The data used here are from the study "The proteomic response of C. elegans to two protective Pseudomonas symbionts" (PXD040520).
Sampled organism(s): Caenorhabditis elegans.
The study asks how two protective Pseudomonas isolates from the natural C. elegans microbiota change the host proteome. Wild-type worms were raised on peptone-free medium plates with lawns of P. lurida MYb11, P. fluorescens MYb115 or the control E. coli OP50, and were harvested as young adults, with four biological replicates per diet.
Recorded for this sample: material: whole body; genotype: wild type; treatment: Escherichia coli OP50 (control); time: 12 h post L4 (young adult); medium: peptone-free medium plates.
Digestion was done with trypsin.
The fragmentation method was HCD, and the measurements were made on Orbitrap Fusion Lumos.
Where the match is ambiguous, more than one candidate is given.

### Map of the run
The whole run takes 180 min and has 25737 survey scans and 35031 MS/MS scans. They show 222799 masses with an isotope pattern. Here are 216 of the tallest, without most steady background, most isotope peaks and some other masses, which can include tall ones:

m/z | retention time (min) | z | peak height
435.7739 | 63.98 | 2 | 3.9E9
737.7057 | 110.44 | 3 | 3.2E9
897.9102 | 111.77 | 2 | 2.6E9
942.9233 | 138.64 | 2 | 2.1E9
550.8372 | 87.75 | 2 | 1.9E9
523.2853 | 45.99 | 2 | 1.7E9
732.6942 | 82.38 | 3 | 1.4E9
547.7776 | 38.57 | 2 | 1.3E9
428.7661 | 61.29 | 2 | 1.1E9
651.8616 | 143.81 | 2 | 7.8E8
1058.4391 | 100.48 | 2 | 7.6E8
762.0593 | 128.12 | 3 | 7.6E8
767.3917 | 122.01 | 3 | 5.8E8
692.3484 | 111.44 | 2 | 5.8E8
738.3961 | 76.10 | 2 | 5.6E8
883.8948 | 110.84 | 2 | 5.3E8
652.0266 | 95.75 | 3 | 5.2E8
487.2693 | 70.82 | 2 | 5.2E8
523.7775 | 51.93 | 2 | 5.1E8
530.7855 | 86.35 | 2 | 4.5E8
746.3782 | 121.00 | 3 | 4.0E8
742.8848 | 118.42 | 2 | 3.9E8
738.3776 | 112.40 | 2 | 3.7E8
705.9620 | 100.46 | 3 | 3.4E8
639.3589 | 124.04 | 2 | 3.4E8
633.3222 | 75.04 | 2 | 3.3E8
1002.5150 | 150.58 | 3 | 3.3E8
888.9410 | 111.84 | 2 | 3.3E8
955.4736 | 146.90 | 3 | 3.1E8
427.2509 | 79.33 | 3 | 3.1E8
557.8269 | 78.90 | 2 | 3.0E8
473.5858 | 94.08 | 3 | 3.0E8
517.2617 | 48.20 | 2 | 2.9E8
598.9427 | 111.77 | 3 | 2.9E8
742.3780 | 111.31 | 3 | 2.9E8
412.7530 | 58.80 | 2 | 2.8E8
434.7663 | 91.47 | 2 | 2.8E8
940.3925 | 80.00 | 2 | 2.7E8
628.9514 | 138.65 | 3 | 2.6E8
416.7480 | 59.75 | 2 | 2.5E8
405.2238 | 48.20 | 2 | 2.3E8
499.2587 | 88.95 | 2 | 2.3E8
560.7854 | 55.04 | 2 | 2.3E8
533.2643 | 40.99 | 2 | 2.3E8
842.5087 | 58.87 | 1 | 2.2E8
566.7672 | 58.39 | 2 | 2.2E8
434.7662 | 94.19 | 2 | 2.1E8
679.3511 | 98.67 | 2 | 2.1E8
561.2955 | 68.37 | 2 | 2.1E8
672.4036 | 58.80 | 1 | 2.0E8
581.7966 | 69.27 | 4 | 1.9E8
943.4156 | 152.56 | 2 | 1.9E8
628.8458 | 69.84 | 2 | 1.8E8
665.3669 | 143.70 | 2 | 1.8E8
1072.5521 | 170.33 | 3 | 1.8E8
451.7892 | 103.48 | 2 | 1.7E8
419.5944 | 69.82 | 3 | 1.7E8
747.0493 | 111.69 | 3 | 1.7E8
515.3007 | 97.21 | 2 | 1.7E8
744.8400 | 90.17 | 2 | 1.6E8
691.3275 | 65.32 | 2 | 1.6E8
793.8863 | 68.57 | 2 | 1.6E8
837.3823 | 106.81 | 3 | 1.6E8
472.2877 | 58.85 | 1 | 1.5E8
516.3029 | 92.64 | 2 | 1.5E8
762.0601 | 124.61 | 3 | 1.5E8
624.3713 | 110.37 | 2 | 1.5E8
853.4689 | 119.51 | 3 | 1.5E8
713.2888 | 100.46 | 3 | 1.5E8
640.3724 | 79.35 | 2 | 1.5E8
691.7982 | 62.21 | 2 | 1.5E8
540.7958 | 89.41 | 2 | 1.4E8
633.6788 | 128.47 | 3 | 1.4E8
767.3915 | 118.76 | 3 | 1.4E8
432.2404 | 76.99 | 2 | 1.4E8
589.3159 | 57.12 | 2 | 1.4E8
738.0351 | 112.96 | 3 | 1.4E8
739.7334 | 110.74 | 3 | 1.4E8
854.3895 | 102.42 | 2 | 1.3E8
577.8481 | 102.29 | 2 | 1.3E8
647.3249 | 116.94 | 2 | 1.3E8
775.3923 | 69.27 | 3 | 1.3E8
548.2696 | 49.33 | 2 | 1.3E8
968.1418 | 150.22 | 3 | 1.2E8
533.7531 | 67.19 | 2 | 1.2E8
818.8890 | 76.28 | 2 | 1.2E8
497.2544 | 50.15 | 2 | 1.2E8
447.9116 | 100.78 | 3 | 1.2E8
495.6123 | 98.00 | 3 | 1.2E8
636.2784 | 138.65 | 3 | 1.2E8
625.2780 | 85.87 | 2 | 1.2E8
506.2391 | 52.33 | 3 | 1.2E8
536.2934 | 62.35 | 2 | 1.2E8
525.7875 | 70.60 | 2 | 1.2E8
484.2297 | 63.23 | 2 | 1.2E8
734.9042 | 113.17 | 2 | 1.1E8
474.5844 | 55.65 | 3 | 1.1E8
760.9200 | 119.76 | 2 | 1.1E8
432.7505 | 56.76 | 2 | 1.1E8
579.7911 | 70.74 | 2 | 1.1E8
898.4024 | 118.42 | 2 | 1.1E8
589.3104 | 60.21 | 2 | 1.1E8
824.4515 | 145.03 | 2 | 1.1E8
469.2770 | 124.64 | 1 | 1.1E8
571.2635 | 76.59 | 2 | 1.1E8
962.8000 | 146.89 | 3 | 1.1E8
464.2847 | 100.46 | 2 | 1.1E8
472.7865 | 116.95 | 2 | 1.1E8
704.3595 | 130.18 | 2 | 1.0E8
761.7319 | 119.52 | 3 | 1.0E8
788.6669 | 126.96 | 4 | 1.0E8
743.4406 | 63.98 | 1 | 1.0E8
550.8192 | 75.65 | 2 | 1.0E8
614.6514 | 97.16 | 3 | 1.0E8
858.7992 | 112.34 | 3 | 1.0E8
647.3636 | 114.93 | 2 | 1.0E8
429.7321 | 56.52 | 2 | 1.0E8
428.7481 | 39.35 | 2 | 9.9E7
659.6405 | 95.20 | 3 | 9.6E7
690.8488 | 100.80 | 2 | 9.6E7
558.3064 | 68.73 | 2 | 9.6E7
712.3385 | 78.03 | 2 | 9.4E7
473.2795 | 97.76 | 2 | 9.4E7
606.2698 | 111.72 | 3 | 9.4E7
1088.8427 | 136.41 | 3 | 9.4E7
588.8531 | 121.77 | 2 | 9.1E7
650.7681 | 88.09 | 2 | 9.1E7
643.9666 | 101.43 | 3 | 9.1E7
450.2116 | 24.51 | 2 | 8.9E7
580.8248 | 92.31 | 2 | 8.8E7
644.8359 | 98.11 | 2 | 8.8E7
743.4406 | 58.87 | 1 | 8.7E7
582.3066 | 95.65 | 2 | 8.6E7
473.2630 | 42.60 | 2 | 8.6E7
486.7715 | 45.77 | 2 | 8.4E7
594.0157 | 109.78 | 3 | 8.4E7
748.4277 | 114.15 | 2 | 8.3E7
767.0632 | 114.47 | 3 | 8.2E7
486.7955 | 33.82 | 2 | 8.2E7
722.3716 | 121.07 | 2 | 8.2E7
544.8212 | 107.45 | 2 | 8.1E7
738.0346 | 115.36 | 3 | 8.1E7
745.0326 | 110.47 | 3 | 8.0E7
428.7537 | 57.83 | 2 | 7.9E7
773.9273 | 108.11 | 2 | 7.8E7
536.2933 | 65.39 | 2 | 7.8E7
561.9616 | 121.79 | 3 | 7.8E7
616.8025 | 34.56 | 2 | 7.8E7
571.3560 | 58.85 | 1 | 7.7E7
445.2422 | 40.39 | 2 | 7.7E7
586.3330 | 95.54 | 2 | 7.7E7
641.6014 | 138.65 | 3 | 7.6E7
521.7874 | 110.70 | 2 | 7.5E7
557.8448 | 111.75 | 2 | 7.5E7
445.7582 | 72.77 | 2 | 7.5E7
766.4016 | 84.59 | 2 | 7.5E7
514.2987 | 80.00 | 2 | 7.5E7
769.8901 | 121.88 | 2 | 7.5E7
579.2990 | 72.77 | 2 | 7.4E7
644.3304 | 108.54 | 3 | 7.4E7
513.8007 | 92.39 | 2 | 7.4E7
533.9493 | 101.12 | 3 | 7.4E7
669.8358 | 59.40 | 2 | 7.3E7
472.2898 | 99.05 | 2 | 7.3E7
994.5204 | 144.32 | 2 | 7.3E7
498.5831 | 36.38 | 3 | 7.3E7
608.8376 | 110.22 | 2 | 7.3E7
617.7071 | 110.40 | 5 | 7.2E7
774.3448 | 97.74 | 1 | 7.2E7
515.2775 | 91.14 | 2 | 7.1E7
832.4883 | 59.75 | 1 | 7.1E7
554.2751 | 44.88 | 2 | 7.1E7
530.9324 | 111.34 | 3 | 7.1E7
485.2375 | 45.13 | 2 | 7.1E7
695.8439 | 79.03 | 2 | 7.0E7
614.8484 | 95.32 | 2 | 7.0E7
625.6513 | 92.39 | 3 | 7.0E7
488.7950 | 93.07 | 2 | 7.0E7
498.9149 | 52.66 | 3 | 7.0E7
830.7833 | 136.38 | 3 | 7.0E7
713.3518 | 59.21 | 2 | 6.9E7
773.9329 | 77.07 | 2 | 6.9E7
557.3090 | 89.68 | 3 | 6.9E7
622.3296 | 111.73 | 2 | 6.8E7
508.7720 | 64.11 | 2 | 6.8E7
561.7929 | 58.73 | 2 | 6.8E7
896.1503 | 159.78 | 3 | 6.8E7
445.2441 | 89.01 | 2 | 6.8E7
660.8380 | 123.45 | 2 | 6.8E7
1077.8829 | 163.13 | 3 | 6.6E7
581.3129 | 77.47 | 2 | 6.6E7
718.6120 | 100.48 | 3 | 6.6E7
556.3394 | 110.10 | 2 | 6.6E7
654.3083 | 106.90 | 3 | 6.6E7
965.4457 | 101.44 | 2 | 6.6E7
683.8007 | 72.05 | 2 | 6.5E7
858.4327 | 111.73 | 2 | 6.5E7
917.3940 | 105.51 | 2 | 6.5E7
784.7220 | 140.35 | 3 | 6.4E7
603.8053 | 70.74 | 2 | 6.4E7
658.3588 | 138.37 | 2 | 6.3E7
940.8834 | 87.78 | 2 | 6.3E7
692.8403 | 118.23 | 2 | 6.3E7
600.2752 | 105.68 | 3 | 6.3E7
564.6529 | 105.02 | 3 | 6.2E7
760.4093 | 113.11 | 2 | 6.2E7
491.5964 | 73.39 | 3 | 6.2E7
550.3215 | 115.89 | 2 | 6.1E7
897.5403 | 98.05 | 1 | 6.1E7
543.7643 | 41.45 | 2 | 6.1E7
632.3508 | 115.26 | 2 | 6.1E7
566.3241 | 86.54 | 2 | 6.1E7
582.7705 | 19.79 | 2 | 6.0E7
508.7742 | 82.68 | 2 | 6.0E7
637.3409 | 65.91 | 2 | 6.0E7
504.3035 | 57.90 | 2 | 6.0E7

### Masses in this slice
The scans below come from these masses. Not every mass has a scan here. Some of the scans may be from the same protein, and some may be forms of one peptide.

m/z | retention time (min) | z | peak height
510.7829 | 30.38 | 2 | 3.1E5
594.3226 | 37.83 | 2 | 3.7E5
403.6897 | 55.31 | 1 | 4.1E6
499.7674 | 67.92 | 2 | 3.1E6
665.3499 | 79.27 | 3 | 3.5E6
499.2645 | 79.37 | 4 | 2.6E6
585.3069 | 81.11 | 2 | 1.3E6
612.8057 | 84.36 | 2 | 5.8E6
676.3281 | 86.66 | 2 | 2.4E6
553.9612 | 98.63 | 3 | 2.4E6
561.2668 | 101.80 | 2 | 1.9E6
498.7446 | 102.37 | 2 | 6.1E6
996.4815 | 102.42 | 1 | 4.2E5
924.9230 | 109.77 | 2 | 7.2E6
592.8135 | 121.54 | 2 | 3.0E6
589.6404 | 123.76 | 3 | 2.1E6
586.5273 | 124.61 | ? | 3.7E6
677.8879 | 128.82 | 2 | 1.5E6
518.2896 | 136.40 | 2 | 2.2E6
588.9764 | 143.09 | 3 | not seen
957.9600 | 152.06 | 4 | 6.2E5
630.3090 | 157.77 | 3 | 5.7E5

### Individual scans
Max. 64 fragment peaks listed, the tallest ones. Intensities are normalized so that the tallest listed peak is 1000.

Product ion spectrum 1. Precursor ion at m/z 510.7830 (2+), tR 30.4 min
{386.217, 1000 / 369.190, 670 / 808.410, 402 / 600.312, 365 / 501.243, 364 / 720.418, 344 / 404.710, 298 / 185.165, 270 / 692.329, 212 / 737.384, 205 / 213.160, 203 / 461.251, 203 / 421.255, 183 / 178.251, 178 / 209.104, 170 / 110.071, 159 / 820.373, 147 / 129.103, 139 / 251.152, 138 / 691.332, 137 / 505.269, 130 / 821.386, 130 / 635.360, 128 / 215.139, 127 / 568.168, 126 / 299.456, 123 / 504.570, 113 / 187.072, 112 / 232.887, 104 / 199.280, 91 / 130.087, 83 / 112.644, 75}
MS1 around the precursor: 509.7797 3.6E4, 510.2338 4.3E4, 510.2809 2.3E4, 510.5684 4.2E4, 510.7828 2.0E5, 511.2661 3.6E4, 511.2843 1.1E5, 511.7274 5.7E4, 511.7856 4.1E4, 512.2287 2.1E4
Candidate: VLAHVDPNR, secure
Source protein: Alpha-actinin, sarcomeric (atn-1, Q23158)
Marked peaks: 386.217 y3, 369.190 y6^2+, 808.410 y7, 600.312 y5, 501.243 y4, 404.710 y7^2+, 185.165 a2, 213.160 b2, 461.251 y8^2+, 421.255 b4, 209.104 int AH, 110.071 imm. H, 635.360 b6

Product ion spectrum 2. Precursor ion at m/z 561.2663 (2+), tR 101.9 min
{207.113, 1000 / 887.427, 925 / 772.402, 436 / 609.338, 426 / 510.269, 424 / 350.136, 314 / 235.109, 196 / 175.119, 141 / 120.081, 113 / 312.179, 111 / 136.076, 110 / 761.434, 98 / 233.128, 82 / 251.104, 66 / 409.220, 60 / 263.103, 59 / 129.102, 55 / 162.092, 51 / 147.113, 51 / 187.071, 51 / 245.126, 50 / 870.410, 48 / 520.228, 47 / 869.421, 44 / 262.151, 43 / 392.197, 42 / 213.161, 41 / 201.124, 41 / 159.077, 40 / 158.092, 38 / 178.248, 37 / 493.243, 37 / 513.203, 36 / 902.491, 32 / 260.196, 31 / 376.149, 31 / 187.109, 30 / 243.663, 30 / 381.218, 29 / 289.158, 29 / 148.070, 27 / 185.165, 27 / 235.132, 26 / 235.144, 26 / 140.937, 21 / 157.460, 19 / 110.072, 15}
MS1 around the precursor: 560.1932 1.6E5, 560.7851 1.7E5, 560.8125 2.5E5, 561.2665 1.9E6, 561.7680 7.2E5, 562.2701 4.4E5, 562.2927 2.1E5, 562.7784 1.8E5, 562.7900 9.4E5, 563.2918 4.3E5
Candidate: SFDYVTFSR, secure
Source protein: Alpha-actinin, sarcomeric (atn-1, Q23158)
Marked peaks: 207.113 a2, 887.427 y7, 772.402 y6, 609.338 y5, 510.269 y4, 350.136 b3, 235.109 b2, 175.119 y1, 120.081 imm. F, 136.076 imm. Y, 409.220 y3, 263.103 int FD, 245.126 y2-17, 870.410 y7-17, 869.421 y7-18, 262.151 y2, 392.197 y3-17, 201.124 int VT, 158.092 y1-17, 493.243 y4-17, 513.203 b4

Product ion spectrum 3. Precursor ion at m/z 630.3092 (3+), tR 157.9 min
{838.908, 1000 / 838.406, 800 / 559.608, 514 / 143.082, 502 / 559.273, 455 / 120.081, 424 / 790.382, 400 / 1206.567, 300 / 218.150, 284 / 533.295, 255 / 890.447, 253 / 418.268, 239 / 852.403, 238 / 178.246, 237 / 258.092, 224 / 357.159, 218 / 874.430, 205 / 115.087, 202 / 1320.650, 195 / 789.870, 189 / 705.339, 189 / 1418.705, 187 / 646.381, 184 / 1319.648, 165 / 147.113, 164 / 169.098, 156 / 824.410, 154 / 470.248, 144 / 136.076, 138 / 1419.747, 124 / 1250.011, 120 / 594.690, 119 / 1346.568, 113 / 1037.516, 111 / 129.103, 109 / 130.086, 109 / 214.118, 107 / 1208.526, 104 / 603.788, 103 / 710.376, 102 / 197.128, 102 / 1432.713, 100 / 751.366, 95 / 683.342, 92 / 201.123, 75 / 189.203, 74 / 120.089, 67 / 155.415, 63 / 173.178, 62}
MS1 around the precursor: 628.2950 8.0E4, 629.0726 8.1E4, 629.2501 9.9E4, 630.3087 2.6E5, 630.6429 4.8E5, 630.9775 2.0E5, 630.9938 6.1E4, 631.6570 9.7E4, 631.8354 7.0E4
Candidate: unidentified

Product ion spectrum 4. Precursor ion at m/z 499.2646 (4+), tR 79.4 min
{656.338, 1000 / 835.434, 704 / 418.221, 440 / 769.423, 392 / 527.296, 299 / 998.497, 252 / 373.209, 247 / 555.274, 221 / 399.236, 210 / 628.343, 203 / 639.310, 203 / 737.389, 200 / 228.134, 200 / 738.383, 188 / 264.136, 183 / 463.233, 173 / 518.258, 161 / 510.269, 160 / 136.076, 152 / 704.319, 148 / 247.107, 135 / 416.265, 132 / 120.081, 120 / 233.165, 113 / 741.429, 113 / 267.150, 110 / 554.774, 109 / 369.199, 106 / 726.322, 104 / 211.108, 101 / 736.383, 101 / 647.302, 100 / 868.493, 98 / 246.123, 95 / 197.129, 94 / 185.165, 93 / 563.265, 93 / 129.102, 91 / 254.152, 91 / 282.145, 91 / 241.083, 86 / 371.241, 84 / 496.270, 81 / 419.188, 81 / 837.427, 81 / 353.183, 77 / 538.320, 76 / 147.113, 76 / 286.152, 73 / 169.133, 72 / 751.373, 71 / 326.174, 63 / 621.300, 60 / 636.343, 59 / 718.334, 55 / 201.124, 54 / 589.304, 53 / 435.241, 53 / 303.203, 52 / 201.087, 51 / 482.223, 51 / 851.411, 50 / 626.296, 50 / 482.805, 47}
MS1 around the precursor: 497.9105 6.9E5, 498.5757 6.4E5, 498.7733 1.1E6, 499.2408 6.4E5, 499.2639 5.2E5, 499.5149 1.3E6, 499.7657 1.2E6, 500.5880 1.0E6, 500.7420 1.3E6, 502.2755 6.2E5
Candidate: RELQELVQYPVEHPEK, secure
Source protein: Transitional endoplasmic reticulum ATPase homolog 1 (cdc-48.1, P54811) (or a close relative)
Marked peaks: 656.338 b5, 835.434 y7, 418.221 y7^2+, 769.423 b6, 527.296 b4, 998.497 y8, 373.209 y3, 555.274 y9-17^2+, 399.236 b3, 628.343 a5, 639.310 y5, 228.134 int VQ, 738.383 y6, 463.233 int PVEH, 510.269 y4, 136.076 imm. Y, 741.429 a6, 554.774 y9-18^2+, 868.493 b7, 197.129 int PV, 129.102 y1-18, 371.241 a3, 147.113 y1, 286.152 b2, 169.133 int PV-28, 326.174 int PVE, 621.300 y5-18

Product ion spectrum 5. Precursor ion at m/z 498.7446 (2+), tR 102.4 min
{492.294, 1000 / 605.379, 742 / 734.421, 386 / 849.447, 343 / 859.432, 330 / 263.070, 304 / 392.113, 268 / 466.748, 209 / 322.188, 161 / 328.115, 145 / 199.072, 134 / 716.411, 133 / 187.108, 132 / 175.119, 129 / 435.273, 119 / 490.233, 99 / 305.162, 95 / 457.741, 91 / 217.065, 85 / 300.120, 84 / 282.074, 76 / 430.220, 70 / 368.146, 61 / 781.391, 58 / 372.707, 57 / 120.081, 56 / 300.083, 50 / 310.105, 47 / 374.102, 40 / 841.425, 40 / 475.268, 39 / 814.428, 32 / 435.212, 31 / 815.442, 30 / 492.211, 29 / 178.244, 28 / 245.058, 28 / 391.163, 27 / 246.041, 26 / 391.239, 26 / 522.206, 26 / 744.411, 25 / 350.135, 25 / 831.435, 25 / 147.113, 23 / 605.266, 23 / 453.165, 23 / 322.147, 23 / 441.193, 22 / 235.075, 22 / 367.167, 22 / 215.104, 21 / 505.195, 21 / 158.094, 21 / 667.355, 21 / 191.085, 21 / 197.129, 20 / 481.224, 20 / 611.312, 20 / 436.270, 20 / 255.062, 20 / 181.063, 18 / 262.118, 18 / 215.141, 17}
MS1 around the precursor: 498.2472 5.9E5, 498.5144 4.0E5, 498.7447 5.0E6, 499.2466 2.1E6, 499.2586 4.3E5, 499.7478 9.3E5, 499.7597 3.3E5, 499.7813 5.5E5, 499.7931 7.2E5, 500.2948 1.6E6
Candidate: M[Oxidation]DELGLFR, secure
Source protein: Transitional endoplasmic reticulum ATPase homolog 1 (cdc-48.1, P54811) (or a close relative)
Marked peaks: 492.294 y4, 605.379 y5, 734.421 y6, 849.447 y7, 263.070 b2, 392.113 b3, 466.748 parent-64^2+, 322.188 y2, 328.115 b3-64, 199.072 b2-64, 716.411 y6-18, 175.119 y1, 435.273 y3, 490.233 parent-17^2+, 305.162 y2-17, 120.081 imm. F, 374.102 b3-18, 475.268 y4-17, 245.058 b2-18, 831.435 y7-18, 235.075 a2, 505.195 b4, 158.094 y1-17

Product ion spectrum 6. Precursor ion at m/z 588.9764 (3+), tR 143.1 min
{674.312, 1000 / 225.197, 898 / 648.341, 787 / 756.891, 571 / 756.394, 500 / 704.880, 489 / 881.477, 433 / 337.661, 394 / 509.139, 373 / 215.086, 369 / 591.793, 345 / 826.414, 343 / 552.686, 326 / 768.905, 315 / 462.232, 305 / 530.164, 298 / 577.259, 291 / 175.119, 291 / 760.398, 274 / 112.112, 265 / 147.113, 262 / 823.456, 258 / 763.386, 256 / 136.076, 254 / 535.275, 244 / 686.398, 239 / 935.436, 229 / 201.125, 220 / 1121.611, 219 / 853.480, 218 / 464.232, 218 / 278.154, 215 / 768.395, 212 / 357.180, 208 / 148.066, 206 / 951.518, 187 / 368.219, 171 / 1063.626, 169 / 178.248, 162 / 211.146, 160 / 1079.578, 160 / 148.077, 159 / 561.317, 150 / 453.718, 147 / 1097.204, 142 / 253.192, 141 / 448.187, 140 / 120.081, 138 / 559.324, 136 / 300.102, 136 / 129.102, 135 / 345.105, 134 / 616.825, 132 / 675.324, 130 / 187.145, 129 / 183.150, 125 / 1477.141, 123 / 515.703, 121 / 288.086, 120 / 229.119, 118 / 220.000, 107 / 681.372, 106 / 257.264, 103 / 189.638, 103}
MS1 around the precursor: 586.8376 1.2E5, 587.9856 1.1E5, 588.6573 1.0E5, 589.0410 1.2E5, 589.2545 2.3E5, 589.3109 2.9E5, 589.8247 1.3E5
Candidate: unidentified

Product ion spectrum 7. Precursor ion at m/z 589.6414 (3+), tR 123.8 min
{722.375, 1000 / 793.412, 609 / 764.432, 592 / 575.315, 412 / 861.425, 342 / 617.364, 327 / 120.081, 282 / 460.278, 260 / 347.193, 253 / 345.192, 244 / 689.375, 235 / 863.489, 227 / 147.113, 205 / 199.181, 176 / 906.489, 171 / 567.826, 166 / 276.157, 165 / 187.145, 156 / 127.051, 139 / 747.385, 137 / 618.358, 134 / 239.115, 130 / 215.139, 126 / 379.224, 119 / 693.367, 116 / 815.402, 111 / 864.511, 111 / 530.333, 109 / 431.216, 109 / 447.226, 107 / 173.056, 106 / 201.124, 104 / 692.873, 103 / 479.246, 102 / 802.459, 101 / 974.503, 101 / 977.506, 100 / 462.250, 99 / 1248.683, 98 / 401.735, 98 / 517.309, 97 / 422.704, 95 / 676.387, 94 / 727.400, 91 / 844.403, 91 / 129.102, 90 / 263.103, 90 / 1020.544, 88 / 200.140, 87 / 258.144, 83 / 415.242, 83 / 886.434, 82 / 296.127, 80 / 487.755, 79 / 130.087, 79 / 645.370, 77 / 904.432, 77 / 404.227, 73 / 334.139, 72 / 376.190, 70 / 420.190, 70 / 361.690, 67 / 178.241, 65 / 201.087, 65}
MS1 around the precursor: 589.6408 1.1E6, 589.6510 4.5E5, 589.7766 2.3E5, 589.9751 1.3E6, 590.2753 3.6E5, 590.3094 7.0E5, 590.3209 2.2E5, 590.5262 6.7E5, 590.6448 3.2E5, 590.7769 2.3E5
Candidate: GDPIHNLNLAFDIAEK, secure
Source protein: Alpha-actinin, sarcomeric (atn-1, Q23158)
Marked peaks: 722.375 y6, 793.412 y7, 861.425 b8, 120.081 imm. F, 460.278 y4, 347.193 y3, 689.375 int PIHNLN, 147.113 y1, 906.489 y8, 276.157 y2, 747.385 b7, 431.216 b8^2+, 447.226 int LAFD, 173.056 b2, 692.873 y12^2+, 479.246 b9-17^2+, 974.503 b9, 462.250 int PIHN, 422.704 b8-17^2+, 844.403 b8-17, 129.102 y1-18, 263.103 int FD, 1020.544 y9, 258.144 y2-18, 487.755 b9^2+, 130.087 y1-17, 334.139 int AFD, 376.190 int FDI, 361.690 y6^2+, 201.087 int AE

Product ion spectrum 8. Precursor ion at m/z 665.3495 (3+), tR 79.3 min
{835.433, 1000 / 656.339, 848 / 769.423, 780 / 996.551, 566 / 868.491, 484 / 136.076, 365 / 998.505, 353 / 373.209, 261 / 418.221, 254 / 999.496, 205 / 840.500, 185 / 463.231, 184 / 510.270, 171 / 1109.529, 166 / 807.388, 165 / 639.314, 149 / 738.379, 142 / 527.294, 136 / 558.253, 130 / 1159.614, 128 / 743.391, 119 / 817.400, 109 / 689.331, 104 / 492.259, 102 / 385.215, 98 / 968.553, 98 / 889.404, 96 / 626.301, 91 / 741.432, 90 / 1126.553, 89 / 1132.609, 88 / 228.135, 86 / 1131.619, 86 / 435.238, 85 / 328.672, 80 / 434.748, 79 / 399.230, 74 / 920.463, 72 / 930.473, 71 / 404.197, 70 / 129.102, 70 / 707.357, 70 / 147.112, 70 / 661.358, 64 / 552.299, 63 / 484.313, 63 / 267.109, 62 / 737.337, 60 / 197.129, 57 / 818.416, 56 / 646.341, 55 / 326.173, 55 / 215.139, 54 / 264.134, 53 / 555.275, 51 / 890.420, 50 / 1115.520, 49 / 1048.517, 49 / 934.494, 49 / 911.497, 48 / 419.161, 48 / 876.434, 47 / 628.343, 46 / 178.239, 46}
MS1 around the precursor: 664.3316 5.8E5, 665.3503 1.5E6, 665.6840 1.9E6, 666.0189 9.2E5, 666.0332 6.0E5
The same neutral mass as scan 4, at another charge and at about the same time. Recurring here: scan 4's y1, y3, y4, y5, y6, y7, y7^2+ and y8.
Candidate: RELQELVQYPVEHPEK, secure
Source protein: Transitional endoplasmic reticulum ATPase homolog 1 (cdc-48.1, P54811) (or a close relative)
Marked peaks: 835.433 y7, 656.339 b5, 769.423 b6, 996.551 b8, 868.491 b7, 136.076 imm. Y, 998.505 y8, 373.209 y3, 418.221 y7^2+, 840.500 a7, 463.231 int PVEH, 510.270 y4, 1109.529 y9-17, 639.314 y5, 738.379 y6, 527.294 b4, 1159.614 b9, 689.331 int PVEHPE, 492.259 y4-18, 385.215 b6^2+, 968.553 a8, 741.432 a6, 1126.553 y9, 228.135 int VQ, 1131.619 a9, 328.672 b5^2+, 434.748 b7^2+, 129.102 y1-18, 147.112 y1, 267.109 int EH, 197.129 int PV, 818.416 y7-17, 326.173 int PVE, 555.275 y9-17^2+, 628.343 a5

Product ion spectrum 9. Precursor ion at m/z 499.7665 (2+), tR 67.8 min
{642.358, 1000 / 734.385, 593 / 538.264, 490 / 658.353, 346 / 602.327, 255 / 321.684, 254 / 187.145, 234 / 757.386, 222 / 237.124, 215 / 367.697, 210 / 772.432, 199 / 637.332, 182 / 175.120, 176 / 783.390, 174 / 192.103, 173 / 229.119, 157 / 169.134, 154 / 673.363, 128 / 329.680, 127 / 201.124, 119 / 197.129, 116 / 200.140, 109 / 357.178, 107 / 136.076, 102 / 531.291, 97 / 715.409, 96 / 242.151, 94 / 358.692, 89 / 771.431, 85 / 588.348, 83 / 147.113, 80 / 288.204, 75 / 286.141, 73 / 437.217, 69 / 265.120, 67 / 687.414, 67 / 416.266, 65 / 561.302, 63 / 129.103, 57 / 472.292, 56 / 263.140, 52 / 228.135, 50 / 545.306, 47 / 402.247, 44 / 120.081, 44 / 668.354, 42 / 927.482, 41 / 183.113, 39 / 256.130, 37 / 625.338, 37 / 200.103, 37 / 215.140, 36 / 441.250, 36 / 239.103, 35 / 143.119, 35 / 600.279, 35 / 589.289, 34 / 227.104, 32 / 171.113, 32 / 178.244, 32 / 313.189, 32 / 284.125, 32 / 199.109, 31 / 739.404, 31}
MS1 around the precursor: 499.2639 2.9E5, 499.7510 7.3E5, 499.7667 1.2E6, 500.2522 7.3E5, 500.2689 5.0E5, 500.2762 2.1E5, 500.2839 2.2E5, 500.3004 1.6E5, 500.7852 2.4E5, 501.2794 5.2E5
Candidate: AGLDPEQLR, secure
Source protein: Alpha-actinin, sarcomeric (atn-1, Q23158)
Marked peaks: 642.358 y5, 321.684 y5^2+, 757.386 y6, 175.120 y1, 357.178 b4, 242.151 b3, 288.204 y2, 286.141 int GLD, 416.266 y3, 545.306 y4, 625.338 y5-17

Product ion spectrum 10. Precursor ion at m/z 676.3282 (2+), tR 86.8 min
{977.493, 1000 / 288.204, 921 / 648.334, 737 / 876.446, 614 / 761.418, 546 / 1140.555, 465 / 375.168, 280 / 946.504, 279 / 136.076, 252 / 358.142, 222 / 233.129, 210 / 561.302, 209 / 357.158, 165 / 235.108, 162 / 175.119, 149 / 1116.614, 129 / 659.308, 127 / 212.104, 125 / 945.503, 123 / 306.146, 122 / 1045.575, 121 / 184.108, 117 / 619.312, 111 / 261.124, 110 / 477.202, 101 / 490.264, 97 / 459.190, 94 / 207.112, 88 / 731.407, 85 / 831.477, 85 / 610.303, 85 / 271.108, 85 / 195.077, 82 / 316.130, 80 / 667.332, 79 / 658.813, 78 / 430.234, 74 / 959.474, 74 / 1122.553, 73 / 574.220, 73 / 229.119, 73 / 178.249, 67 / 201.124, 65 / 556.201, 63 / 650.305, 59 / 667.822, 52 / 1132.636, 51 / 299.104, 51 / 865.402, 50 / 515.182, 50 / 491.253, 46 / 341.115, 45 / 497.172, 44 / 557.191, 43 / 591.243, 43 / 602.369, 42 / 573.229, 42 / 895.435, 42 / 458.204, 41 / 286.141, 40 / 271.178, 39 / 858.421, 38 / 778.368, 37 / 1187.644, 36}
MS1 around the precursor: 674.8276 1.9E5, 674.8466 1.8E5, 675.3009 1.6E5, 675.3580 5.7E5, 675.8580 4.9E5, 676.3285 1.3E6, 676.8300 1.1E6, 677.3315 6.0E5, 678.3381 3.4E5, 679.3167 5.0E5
Candidate: NPYTDLSASDIR, secure
Source protein: Alpha-actinin, sarcomeric (atn-1, Q23158)
Marked peaks: 977.493 y9, 288.204 y2, 648.334 y6, 876.446 y8, 761.418 y7, 1140.555 y10, 375.168 b3, 136.076 imm. Y, 358.142 b3-17, 233.129 int PY-28, 561.302 y5, 357.158 b3-18, 175.119 y1, 212.104 b2, 184.108 a2, 619.312 y11^2+, 261.124 int PY, 477.202 int PYTD, 490.264 y4, 459.190 b4-17, 610.303 y11-18^2+, 195.077 b2-17, 667.332 parent-18^2+, 1122.553 y10-18, 574.220 b5-17, 229.119 int DL, 201.124 int LS, 667.822 parent-17^2+, 591.243 b5, 573.229 b5-18, 458.204 b4-18, 271.178 y2-17

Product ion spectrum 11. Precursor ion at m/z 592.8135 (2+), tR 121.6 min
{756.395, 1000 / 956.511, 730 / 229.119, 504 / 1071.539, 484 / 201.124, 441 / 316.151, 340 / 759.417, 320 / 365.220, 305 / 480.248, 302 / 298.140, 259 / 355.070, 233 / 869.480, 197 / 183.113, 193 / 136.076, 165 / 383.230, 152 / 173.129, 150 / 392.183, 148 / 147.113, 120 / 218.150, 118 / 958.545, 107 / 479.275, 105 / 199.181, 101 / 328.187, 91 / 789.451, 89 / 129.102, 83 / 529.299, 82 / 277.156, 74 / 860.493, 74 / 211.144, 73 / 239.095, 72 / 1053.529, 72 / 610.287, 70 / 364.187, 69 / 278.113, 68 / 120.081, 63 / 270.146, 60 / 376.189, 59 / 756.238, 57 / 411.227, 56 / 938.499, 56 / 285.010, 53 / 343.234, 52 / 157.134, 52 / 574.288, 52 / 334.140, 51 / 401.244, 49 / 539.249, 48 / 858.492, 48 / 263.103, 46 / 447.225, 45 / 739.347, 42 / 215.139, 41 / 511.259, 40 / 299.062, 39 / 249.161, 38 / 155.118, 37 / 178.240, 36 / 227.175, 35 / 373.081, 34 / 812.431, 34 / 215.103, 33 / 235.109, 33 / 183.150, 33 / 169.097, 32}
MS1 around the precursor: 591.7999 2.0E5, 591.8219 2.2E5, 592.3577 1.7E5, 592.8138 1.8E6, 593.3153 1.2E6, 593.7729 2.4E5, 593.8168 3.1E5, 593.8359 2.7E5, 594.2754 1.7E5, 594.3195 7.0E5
Candidate: LDSLYLDFAK, secure
Source protein: Alpha-actinin, sarcomeric (atn-1, Q23158)
Marked peaks: 756.395 y6, 956.511 y8, 229.119 b2, 1071.539 y9, 201.124 a2, 316.151 b3, 365.220 y3, 480.248 y4, 298.140 b3-18, 869.480 y7, 136.076 imm. Y, 392.183 int YLD, 147.113 y1, 218.150 y2, 129.102 y1-18, 277.156 int LY, 1053.529 y9-18, 364.187 int SLY, 120.081 imm. F, 376.189 int LDF, 411.227 b4-18, 938.499 y8-18, 574.288 b5-18, 334.140 int DFA, 539.249 int YLDF, 263.103 int DF, 447.225 int LDFA, 249.161 int LY-28, 235.109 int DF-28

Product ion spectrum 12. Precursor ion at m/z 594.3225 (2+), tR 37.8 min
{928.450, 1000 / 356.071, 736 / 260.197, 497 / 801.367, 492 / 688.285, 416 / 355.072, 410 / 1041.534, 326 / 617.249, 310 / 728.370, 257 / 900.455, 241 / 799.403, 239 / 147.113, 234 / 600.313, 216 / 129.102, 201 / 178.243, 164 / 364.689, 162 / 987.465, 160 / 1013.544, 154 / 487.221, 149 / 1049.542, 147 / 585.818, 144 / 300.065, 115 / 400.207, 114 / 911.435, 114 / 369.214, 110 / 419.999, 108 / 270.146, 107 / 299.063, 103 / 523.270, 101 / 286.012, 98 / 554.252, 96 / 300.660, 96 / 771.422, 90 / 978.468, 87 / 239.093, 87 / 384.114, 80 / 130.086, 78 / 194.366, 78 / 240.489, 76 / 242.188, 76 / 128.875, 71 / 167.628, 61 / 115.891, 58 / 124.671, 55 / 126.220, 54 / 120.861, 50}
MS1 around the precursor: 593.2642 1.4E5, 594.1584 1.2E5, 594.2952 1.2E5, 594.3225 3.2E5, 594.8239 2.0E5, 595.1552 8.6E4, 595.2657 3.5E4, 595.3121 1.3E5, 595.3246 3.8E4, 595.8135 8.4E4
Candidate: RDSQLQAELK, secure
Source protein: Alpha-actinin, sarcomeric (atn-1, Q23158)
Marked peaks: 928.450 b8, 260.197 y2, 1041.534 b9, 728.370 b6, 900.455 a8, 799.403 b7, 147.113 y1, 600.313 b5, 129.102 y1-18, 364.689 b6^2+, 1013.544 a9, 400.207 b7^2+, 300.660 b5^2+, 130.086 y1-17, 242.188 y2-18

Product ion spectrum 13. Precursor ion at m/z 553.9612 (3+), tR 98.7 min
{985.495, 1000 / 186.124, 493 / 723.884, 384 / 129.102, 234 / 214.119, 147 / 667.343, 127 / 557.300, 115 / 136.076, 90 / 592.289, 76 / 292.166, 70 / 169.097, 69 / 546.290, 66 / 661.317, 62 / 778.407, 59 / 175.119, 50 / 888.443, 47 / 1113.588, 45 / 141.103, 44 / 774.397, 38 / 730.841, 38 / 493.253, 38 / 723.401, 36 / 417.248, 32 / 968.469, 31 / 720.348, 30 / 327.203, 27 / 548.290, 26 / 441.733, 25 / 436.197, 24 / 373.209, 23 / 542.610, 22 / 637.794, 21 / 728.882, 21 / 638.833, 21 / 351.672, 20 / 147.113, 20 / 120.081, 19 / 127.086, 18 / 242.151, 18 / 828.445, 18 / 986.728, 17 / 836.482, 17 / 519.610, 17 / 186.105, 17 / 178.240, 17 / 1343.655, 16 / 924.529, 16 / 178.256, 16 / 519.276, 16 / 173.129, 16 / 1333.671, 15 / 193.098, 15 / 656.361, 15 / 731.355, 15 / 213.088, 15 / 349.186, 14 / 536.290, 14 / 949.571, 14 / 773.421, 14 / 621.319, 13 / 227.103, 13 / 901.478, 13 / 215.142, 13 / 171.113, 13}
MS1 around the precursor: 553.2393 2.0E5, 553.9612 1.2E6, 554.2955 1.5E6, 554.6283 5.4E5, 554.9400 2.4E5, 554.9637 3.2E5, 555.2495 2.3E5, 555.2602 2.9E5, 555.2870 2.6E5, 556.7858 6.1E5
Candidate: NVLGYKPNLDELER, secure
Source protein: Alpha-actinin, sarcomeric (atn-1, Q23158)
Marked peaks: 985.495 y8, 186.124 a2, 723.884 y12^2+, 214.119 b2, 667.343 y11^2+, 557.300 y9^2+, 136.076 imm. Y, 292.166 int YK, 546.290 y4, 661.317 y5, 175.119 y1, 888.443 y7, 1113.588 y9, 774.397 y6, 493.253 y8^2+, 417.248 y3, 968.469 y8-17, 327.203 b3, 548.290 parent-17^3+, 638.833 y10^2+, 1333.671 y11, 349.186 int GYK, 773.421 y13^2+, 171.113 int LG

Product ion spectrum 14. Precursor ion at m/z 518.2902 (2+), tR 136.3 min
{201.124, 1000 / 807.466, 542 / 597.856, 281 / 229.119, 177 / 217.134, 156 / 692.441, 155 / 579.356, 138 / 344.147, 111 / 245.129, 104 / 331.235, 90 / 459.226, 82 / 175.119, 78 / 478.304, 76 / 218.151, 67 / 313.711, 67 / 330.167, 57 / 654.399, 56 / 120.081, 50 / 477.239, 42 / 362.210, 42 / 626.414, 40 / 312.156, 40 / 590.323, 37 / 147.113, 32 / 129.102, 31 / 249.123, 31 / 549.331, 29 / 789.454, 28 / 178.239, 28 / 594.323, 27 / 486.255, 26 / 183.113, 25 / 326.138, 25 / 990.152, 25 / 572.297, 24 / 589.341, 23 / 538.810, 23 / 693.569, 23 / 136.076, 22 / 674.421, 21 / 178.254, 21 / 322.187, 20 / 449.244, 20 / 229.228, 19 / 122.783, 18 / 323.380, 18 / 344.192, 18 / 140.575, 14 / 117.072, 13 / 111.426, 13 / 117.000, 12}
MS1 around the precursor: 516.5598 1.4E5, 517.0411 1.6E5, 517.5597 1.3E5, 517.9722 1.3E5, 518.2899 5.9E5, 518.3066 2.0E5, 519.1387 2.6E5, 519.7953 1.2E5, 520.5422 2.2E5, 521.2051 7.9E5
Candidate: DLDLTFLAK, secure
Source protein: Transitional endoplasmic reticulum ATPase homolog 1 (cdc-48.1, P54811)
Marked peaks: 201.124 a2, 807.466 y7, 229.119 b2, 692.441 y6, 579.356 y5, 344.147 b3, 331.235 y3, 478.304 y4, 218.151 y2, 330.167 int DLT, 120.081 imm. F, 477.239 int DLTF, 362.210 int LTF, 312.156 int DLT-18, 147.113 y1, 129.102 y1-18, 249.123 int TF, 789.454 y7-18, 326.138 b3-18, 674.421 y6-18

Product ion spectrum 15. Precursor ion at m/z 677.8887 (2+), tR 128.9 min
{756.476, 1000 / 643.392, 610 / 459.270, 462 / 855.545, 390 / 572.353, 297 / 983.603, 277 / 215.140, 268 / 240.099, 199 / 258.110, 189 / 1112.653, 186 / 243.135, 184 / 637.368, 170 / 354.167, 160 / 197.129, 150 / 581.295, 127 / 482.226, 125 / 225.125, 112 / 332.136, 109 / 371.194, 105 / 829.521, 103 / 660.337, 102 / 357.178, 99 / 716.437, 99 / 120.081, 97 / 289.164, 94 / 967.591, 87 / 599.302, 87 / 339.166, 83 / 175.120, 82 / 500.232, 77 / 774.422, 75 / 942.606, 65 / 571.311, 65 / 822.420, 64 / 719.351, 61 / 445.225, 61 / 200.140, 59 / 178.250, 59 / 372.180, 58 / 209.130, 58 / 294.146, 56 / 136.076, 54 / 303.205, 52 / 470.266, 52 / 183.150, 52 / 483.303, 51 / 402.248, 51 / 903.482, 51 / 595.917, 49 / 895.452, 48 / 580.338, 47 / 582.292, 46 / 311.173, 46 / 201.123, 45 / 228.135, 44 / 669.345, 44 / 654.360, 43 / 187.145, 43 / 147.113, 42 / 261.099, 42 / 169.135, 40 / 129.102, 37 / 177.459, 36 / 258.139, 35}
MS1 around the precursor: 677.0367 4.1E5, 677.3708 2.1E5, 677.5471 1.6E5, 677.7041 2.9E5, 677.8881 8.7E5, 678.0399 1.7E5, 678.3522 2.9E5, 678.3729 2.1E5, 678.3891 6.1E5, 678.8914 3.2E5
Candidate: ELEQVLAIGLGGR, secure
Source protein: Alpha-actinin, sarcomeric (atn-1, Q23158)
Marked peaks: 756.476 y8, 643.392 y7, 459.270 y5, 855.545 y9, 572.353 y6, 983.603 y10, 215.140 a2, 240.099 int EQ-18, 258.110 int EQ, 1112.653 y11, 243.135 b2, 354.167 b3-18, 581.295 b5-18, 482.226 b4-18, 225.125 b2-18, 371.194 int LEQ, 357.178 int EQV, 289.164 y3, 599.302 b5, 339.166 int EQV-18, 175.120 y1, 500.232 b4, 571.311 a5, 200.140 int QV-28, 372.180 b3, 470.266 int LEQV, 402.248 y4, 228.135 int QV

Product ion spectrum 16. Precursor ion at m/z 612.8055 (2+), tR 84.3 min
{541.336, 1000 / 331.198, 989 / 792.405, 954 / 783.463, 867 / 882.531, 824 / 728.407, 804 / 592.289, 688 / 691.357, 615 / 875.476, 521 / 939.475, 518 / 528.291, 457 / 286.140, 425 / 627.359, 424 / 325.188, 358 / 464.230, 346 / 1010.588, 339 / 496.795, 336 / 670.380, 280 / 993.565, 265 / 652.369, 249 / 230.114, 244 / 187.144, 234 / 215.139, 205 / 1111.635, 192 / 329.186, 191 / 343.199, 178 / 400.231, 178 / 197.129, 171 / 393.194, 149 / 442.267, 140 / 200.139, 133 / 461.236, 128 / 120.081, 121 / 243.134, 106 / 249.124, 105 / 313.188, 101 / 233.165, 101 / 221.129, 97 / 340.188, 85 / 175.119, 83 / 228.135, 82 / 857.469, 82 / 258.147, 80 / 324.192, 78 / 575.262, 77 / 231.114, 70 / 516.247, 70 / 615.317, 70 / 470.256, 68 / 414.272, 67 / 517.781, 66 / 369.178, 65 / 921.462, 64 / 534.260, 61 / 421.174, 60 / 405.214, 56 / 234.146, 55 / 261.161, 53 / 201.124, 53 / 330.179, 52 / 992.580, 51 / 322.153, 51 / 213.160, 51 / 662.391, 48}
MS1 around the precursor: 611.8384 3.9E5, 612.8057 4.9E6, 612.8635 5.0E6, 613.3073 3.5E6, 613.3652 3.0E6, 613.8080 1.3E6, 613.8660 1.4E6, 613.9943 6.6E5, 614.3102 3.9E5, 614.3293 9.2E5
Candidate: GDIFTVQAAM[Oxidation]R, secure
Source protein: Transitional endoplasmic reticulum ATPase homolog 1 (cdc-48.1, P54811) (or a close relative)
Marked peaks: 792.405 y7, 728.407 y7-64, 592.289 y5, 691.357 y6, 875.476 y8-64, 939.475 y8, 528.291 y5-64, 286.140 b3, 627.359 y6-64, 464.230 y4, 400.231 y4-64, 393.194 y3, 461.236 y8-18^2+, 120.081 imm. F, 175.119 y1, 258.147 a3, 575.262 y5-17, 516.247 b5-18, 615.317 b6-18, 517.781 y9-18^2+, 921.462 y8-18, 534.260 b5, 322.153 y2
Probable second peptide in the scan: ITQVLEPLPSK [z=2] - 215.139 b2, 234.146 y2, 331.198 y3, 343.199 b3, 442.267 b4, 541.336 y5, 670.380 y6, 783.463 y7, 882.531 y8, 1010.588 y9, 1111.635 y10

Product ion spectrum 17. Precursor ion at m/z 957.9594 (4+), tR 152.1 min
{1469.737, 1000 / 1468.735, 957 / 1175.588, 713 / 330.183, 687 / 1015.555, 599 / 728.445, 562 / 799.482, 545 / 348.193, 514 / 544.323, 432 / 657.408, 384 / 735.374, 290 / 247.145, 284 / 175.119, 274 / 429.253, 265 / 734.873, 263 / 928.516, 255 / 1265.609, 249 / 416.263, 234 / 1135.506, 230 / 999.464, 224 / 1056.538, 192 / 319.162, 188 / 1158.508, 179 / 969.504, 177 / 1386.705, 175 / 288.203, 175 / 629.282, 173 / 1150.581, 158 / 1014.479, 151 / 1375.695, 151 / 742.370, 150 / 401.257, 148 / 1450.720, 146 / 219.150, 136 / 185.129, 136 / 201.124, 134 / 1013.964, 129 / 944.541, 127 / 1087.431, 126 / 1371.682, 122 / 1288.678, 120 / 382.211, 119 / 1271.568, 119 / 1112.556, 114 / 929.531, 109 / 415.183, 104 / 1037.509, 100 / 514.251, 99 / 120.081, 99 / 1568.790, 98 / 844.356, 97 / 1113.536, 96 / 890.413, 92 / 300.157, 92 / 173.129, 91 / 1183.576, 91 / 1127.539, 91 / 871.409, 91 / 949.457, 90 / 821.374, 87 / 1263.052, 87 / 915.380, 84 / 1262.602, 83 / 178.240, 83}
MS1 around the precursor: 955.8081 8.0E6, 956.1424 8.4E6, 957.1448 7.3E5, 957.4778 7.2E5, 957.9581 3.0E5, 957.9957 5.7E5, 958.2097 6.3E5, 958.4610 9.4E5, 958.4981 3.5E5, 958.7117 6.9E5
Candidate: LADDVDLEQIANEC[Carbamidomethyl]HGFVGADLASLC[Carbamidomethyl]SEAALQQIR, secure
Source protein: Transitional endoplasmic reticulum ATPase homolog 1 (cdc-48.1, P54811)
Marked peaks: 1175.588 y10, 1015.555 y9, 728.445 y6, 799.482 y7, 544.323 y4, 657.408 y5, 247.145 int FV, 175.119 y1, 928.516 y8, 416.263 y3, 1135.506 b21^2+, 999.464 b9, 288.203 y2, 629.282 b6, 1375.695 y12, 742.370 b7, 219.150 int FV-28, 185.129 b2, 201.124 int SL, 1013.964 b18^2+, 1288.678 y11, 1112.556 b10, 415.183 b4, 514.251 b5, 120.081 imm. F, 300.157 b3, 173.129 int SL-28, 1183.576 b11, 871.409 b8

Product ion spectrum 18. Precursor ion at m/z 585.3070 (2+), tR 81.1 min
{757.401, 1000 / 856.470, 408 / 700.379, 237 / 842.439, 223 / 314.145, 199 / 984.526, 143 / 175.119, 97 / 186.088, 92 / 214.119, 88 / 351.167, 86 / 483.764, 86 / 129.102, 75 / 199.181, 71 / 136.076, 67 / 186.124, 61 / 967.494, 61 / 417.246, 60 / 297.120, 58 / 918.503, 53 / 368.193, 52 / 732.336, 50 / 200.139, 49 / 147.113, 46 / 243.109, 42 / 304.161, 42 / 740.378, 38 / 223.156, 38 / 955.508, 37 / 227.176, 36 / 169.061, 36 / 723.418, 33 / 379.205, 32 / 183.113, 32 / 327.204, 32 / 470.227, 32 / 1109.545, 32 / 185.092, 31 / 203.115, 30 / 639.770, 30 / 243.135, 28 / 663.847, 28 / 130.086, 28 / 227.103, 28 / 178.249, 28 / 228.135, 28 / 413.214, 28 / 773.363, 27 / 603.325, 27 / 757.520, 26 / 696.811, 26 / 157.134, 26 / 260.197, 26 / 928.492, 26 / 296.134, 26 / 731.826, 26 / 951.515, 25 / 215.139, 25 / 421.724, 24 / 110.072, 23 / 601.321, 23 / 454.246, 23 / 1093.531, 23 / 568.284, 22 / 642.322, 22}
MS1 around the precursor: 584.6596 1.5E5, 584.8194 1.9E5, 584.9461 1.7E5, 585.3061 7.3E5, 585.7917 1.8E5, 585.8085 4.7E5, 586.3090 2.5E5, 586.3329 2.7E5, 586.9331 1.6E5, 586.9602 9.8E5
Candidate: ANQVGPWLER, secure
Source protein: Alpha-actinin, sarcomeric (atn-1, Q23158)
Marked peaks: 757.401 y6, 856.470 y7, 700.379 y5, 314.145 b3, 984.526 y8, 175.119 y1, 186.088 b2, 483.764 y8-18^2+, 967.494 y8-17, 417.246 y3, 297.120 b3-17, 200.139 int QV-28, 243.109 int NQ, 304.161 y2, 740.378 y6-17, 169.061 b2-17, 379.205 y6^2+, 243.135 int LE, 228.135 int QV, 413.214 b4, 603.325 y4, 296.134 b3-18, 215.139 int LE-28, 454.246 int GPWL

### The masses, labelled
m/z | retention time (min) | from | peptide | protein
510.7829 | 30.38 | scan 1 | VLAHVDPNR | atn-1
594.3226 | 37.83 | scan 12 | RDSQLQAELK | atn-1
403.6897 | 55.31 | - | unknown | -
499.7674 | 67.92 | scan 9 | AGLDPEQLR | atn-1
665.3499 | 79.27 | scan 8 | RELQELVQYPVEHPEK | cdc-48.1 (or a close relative)
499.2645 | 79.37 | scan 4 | RELQELVQYPVEHPEK | cdc-48.1 (or a close relative)
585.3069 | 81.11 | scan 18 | ANQVGPWLER | atn-1
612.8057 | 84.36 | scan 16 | GDIFTVQAAM[Oxidation]R | cdc-48.1 (or a close relative)
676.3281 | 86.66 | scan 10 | NPYTDLSASDIR | atn-1
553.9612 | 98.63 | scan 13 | NVLGYKPNLDELER | atn-1
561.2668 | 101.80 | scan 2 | SFDYVTFSR | atn-1
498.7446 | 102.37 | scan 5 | M[Oxidation]DELGLFR | cdc-48.1 (or a close relative)
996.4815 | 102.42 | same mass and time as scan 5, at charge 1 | M[Oxidation]DELGLFR | cdc-48.1 (or a close relative)
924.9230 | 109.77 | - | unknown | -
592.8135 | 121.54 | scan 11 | LDSLYLDFAK | atn-1
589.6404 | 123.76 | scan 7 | GDPIHNLNLAFDIAEK | atn-1
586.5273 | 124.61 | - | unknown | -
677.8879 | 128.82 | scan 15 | ELEQVLAIGLGGR | atn-1
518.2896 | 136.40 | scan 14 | DLDLTFLAK | cdc-48.1
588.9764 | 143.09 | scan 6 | unknown | -
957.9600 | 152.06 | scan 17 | LADDVDLEQIANEC[Carbamidomethyl]HGFVGADLASLC[Carbamidomethyl]SEAALQQIR | cdc-48.1
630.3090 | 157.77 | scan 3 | unknown | -

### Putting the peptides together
- Scans 1, 2, 7, 9, 10, 11, 12, 13, 15 and 18: 10 peptides of Alpha-actinin, sarcomeric (atn-1, Q23158). These scans cover residues 205-220, 538-547, 622-633, 646-655, 671-693, 709-722, 795-803, 826-834 and 907-915 of its 920 residues.
- Scans 4, 5, 8, 14, 16 and 17: 5 peptides of Transitional endoplasmic reticulum ATPase homolog 1 (cdc-48.1, P54811). These scans cover residues 52-59, 155-165, 396-430, 493-508 and 676-684 of its 809 residues. 3 of the peptides could also come from a close relative.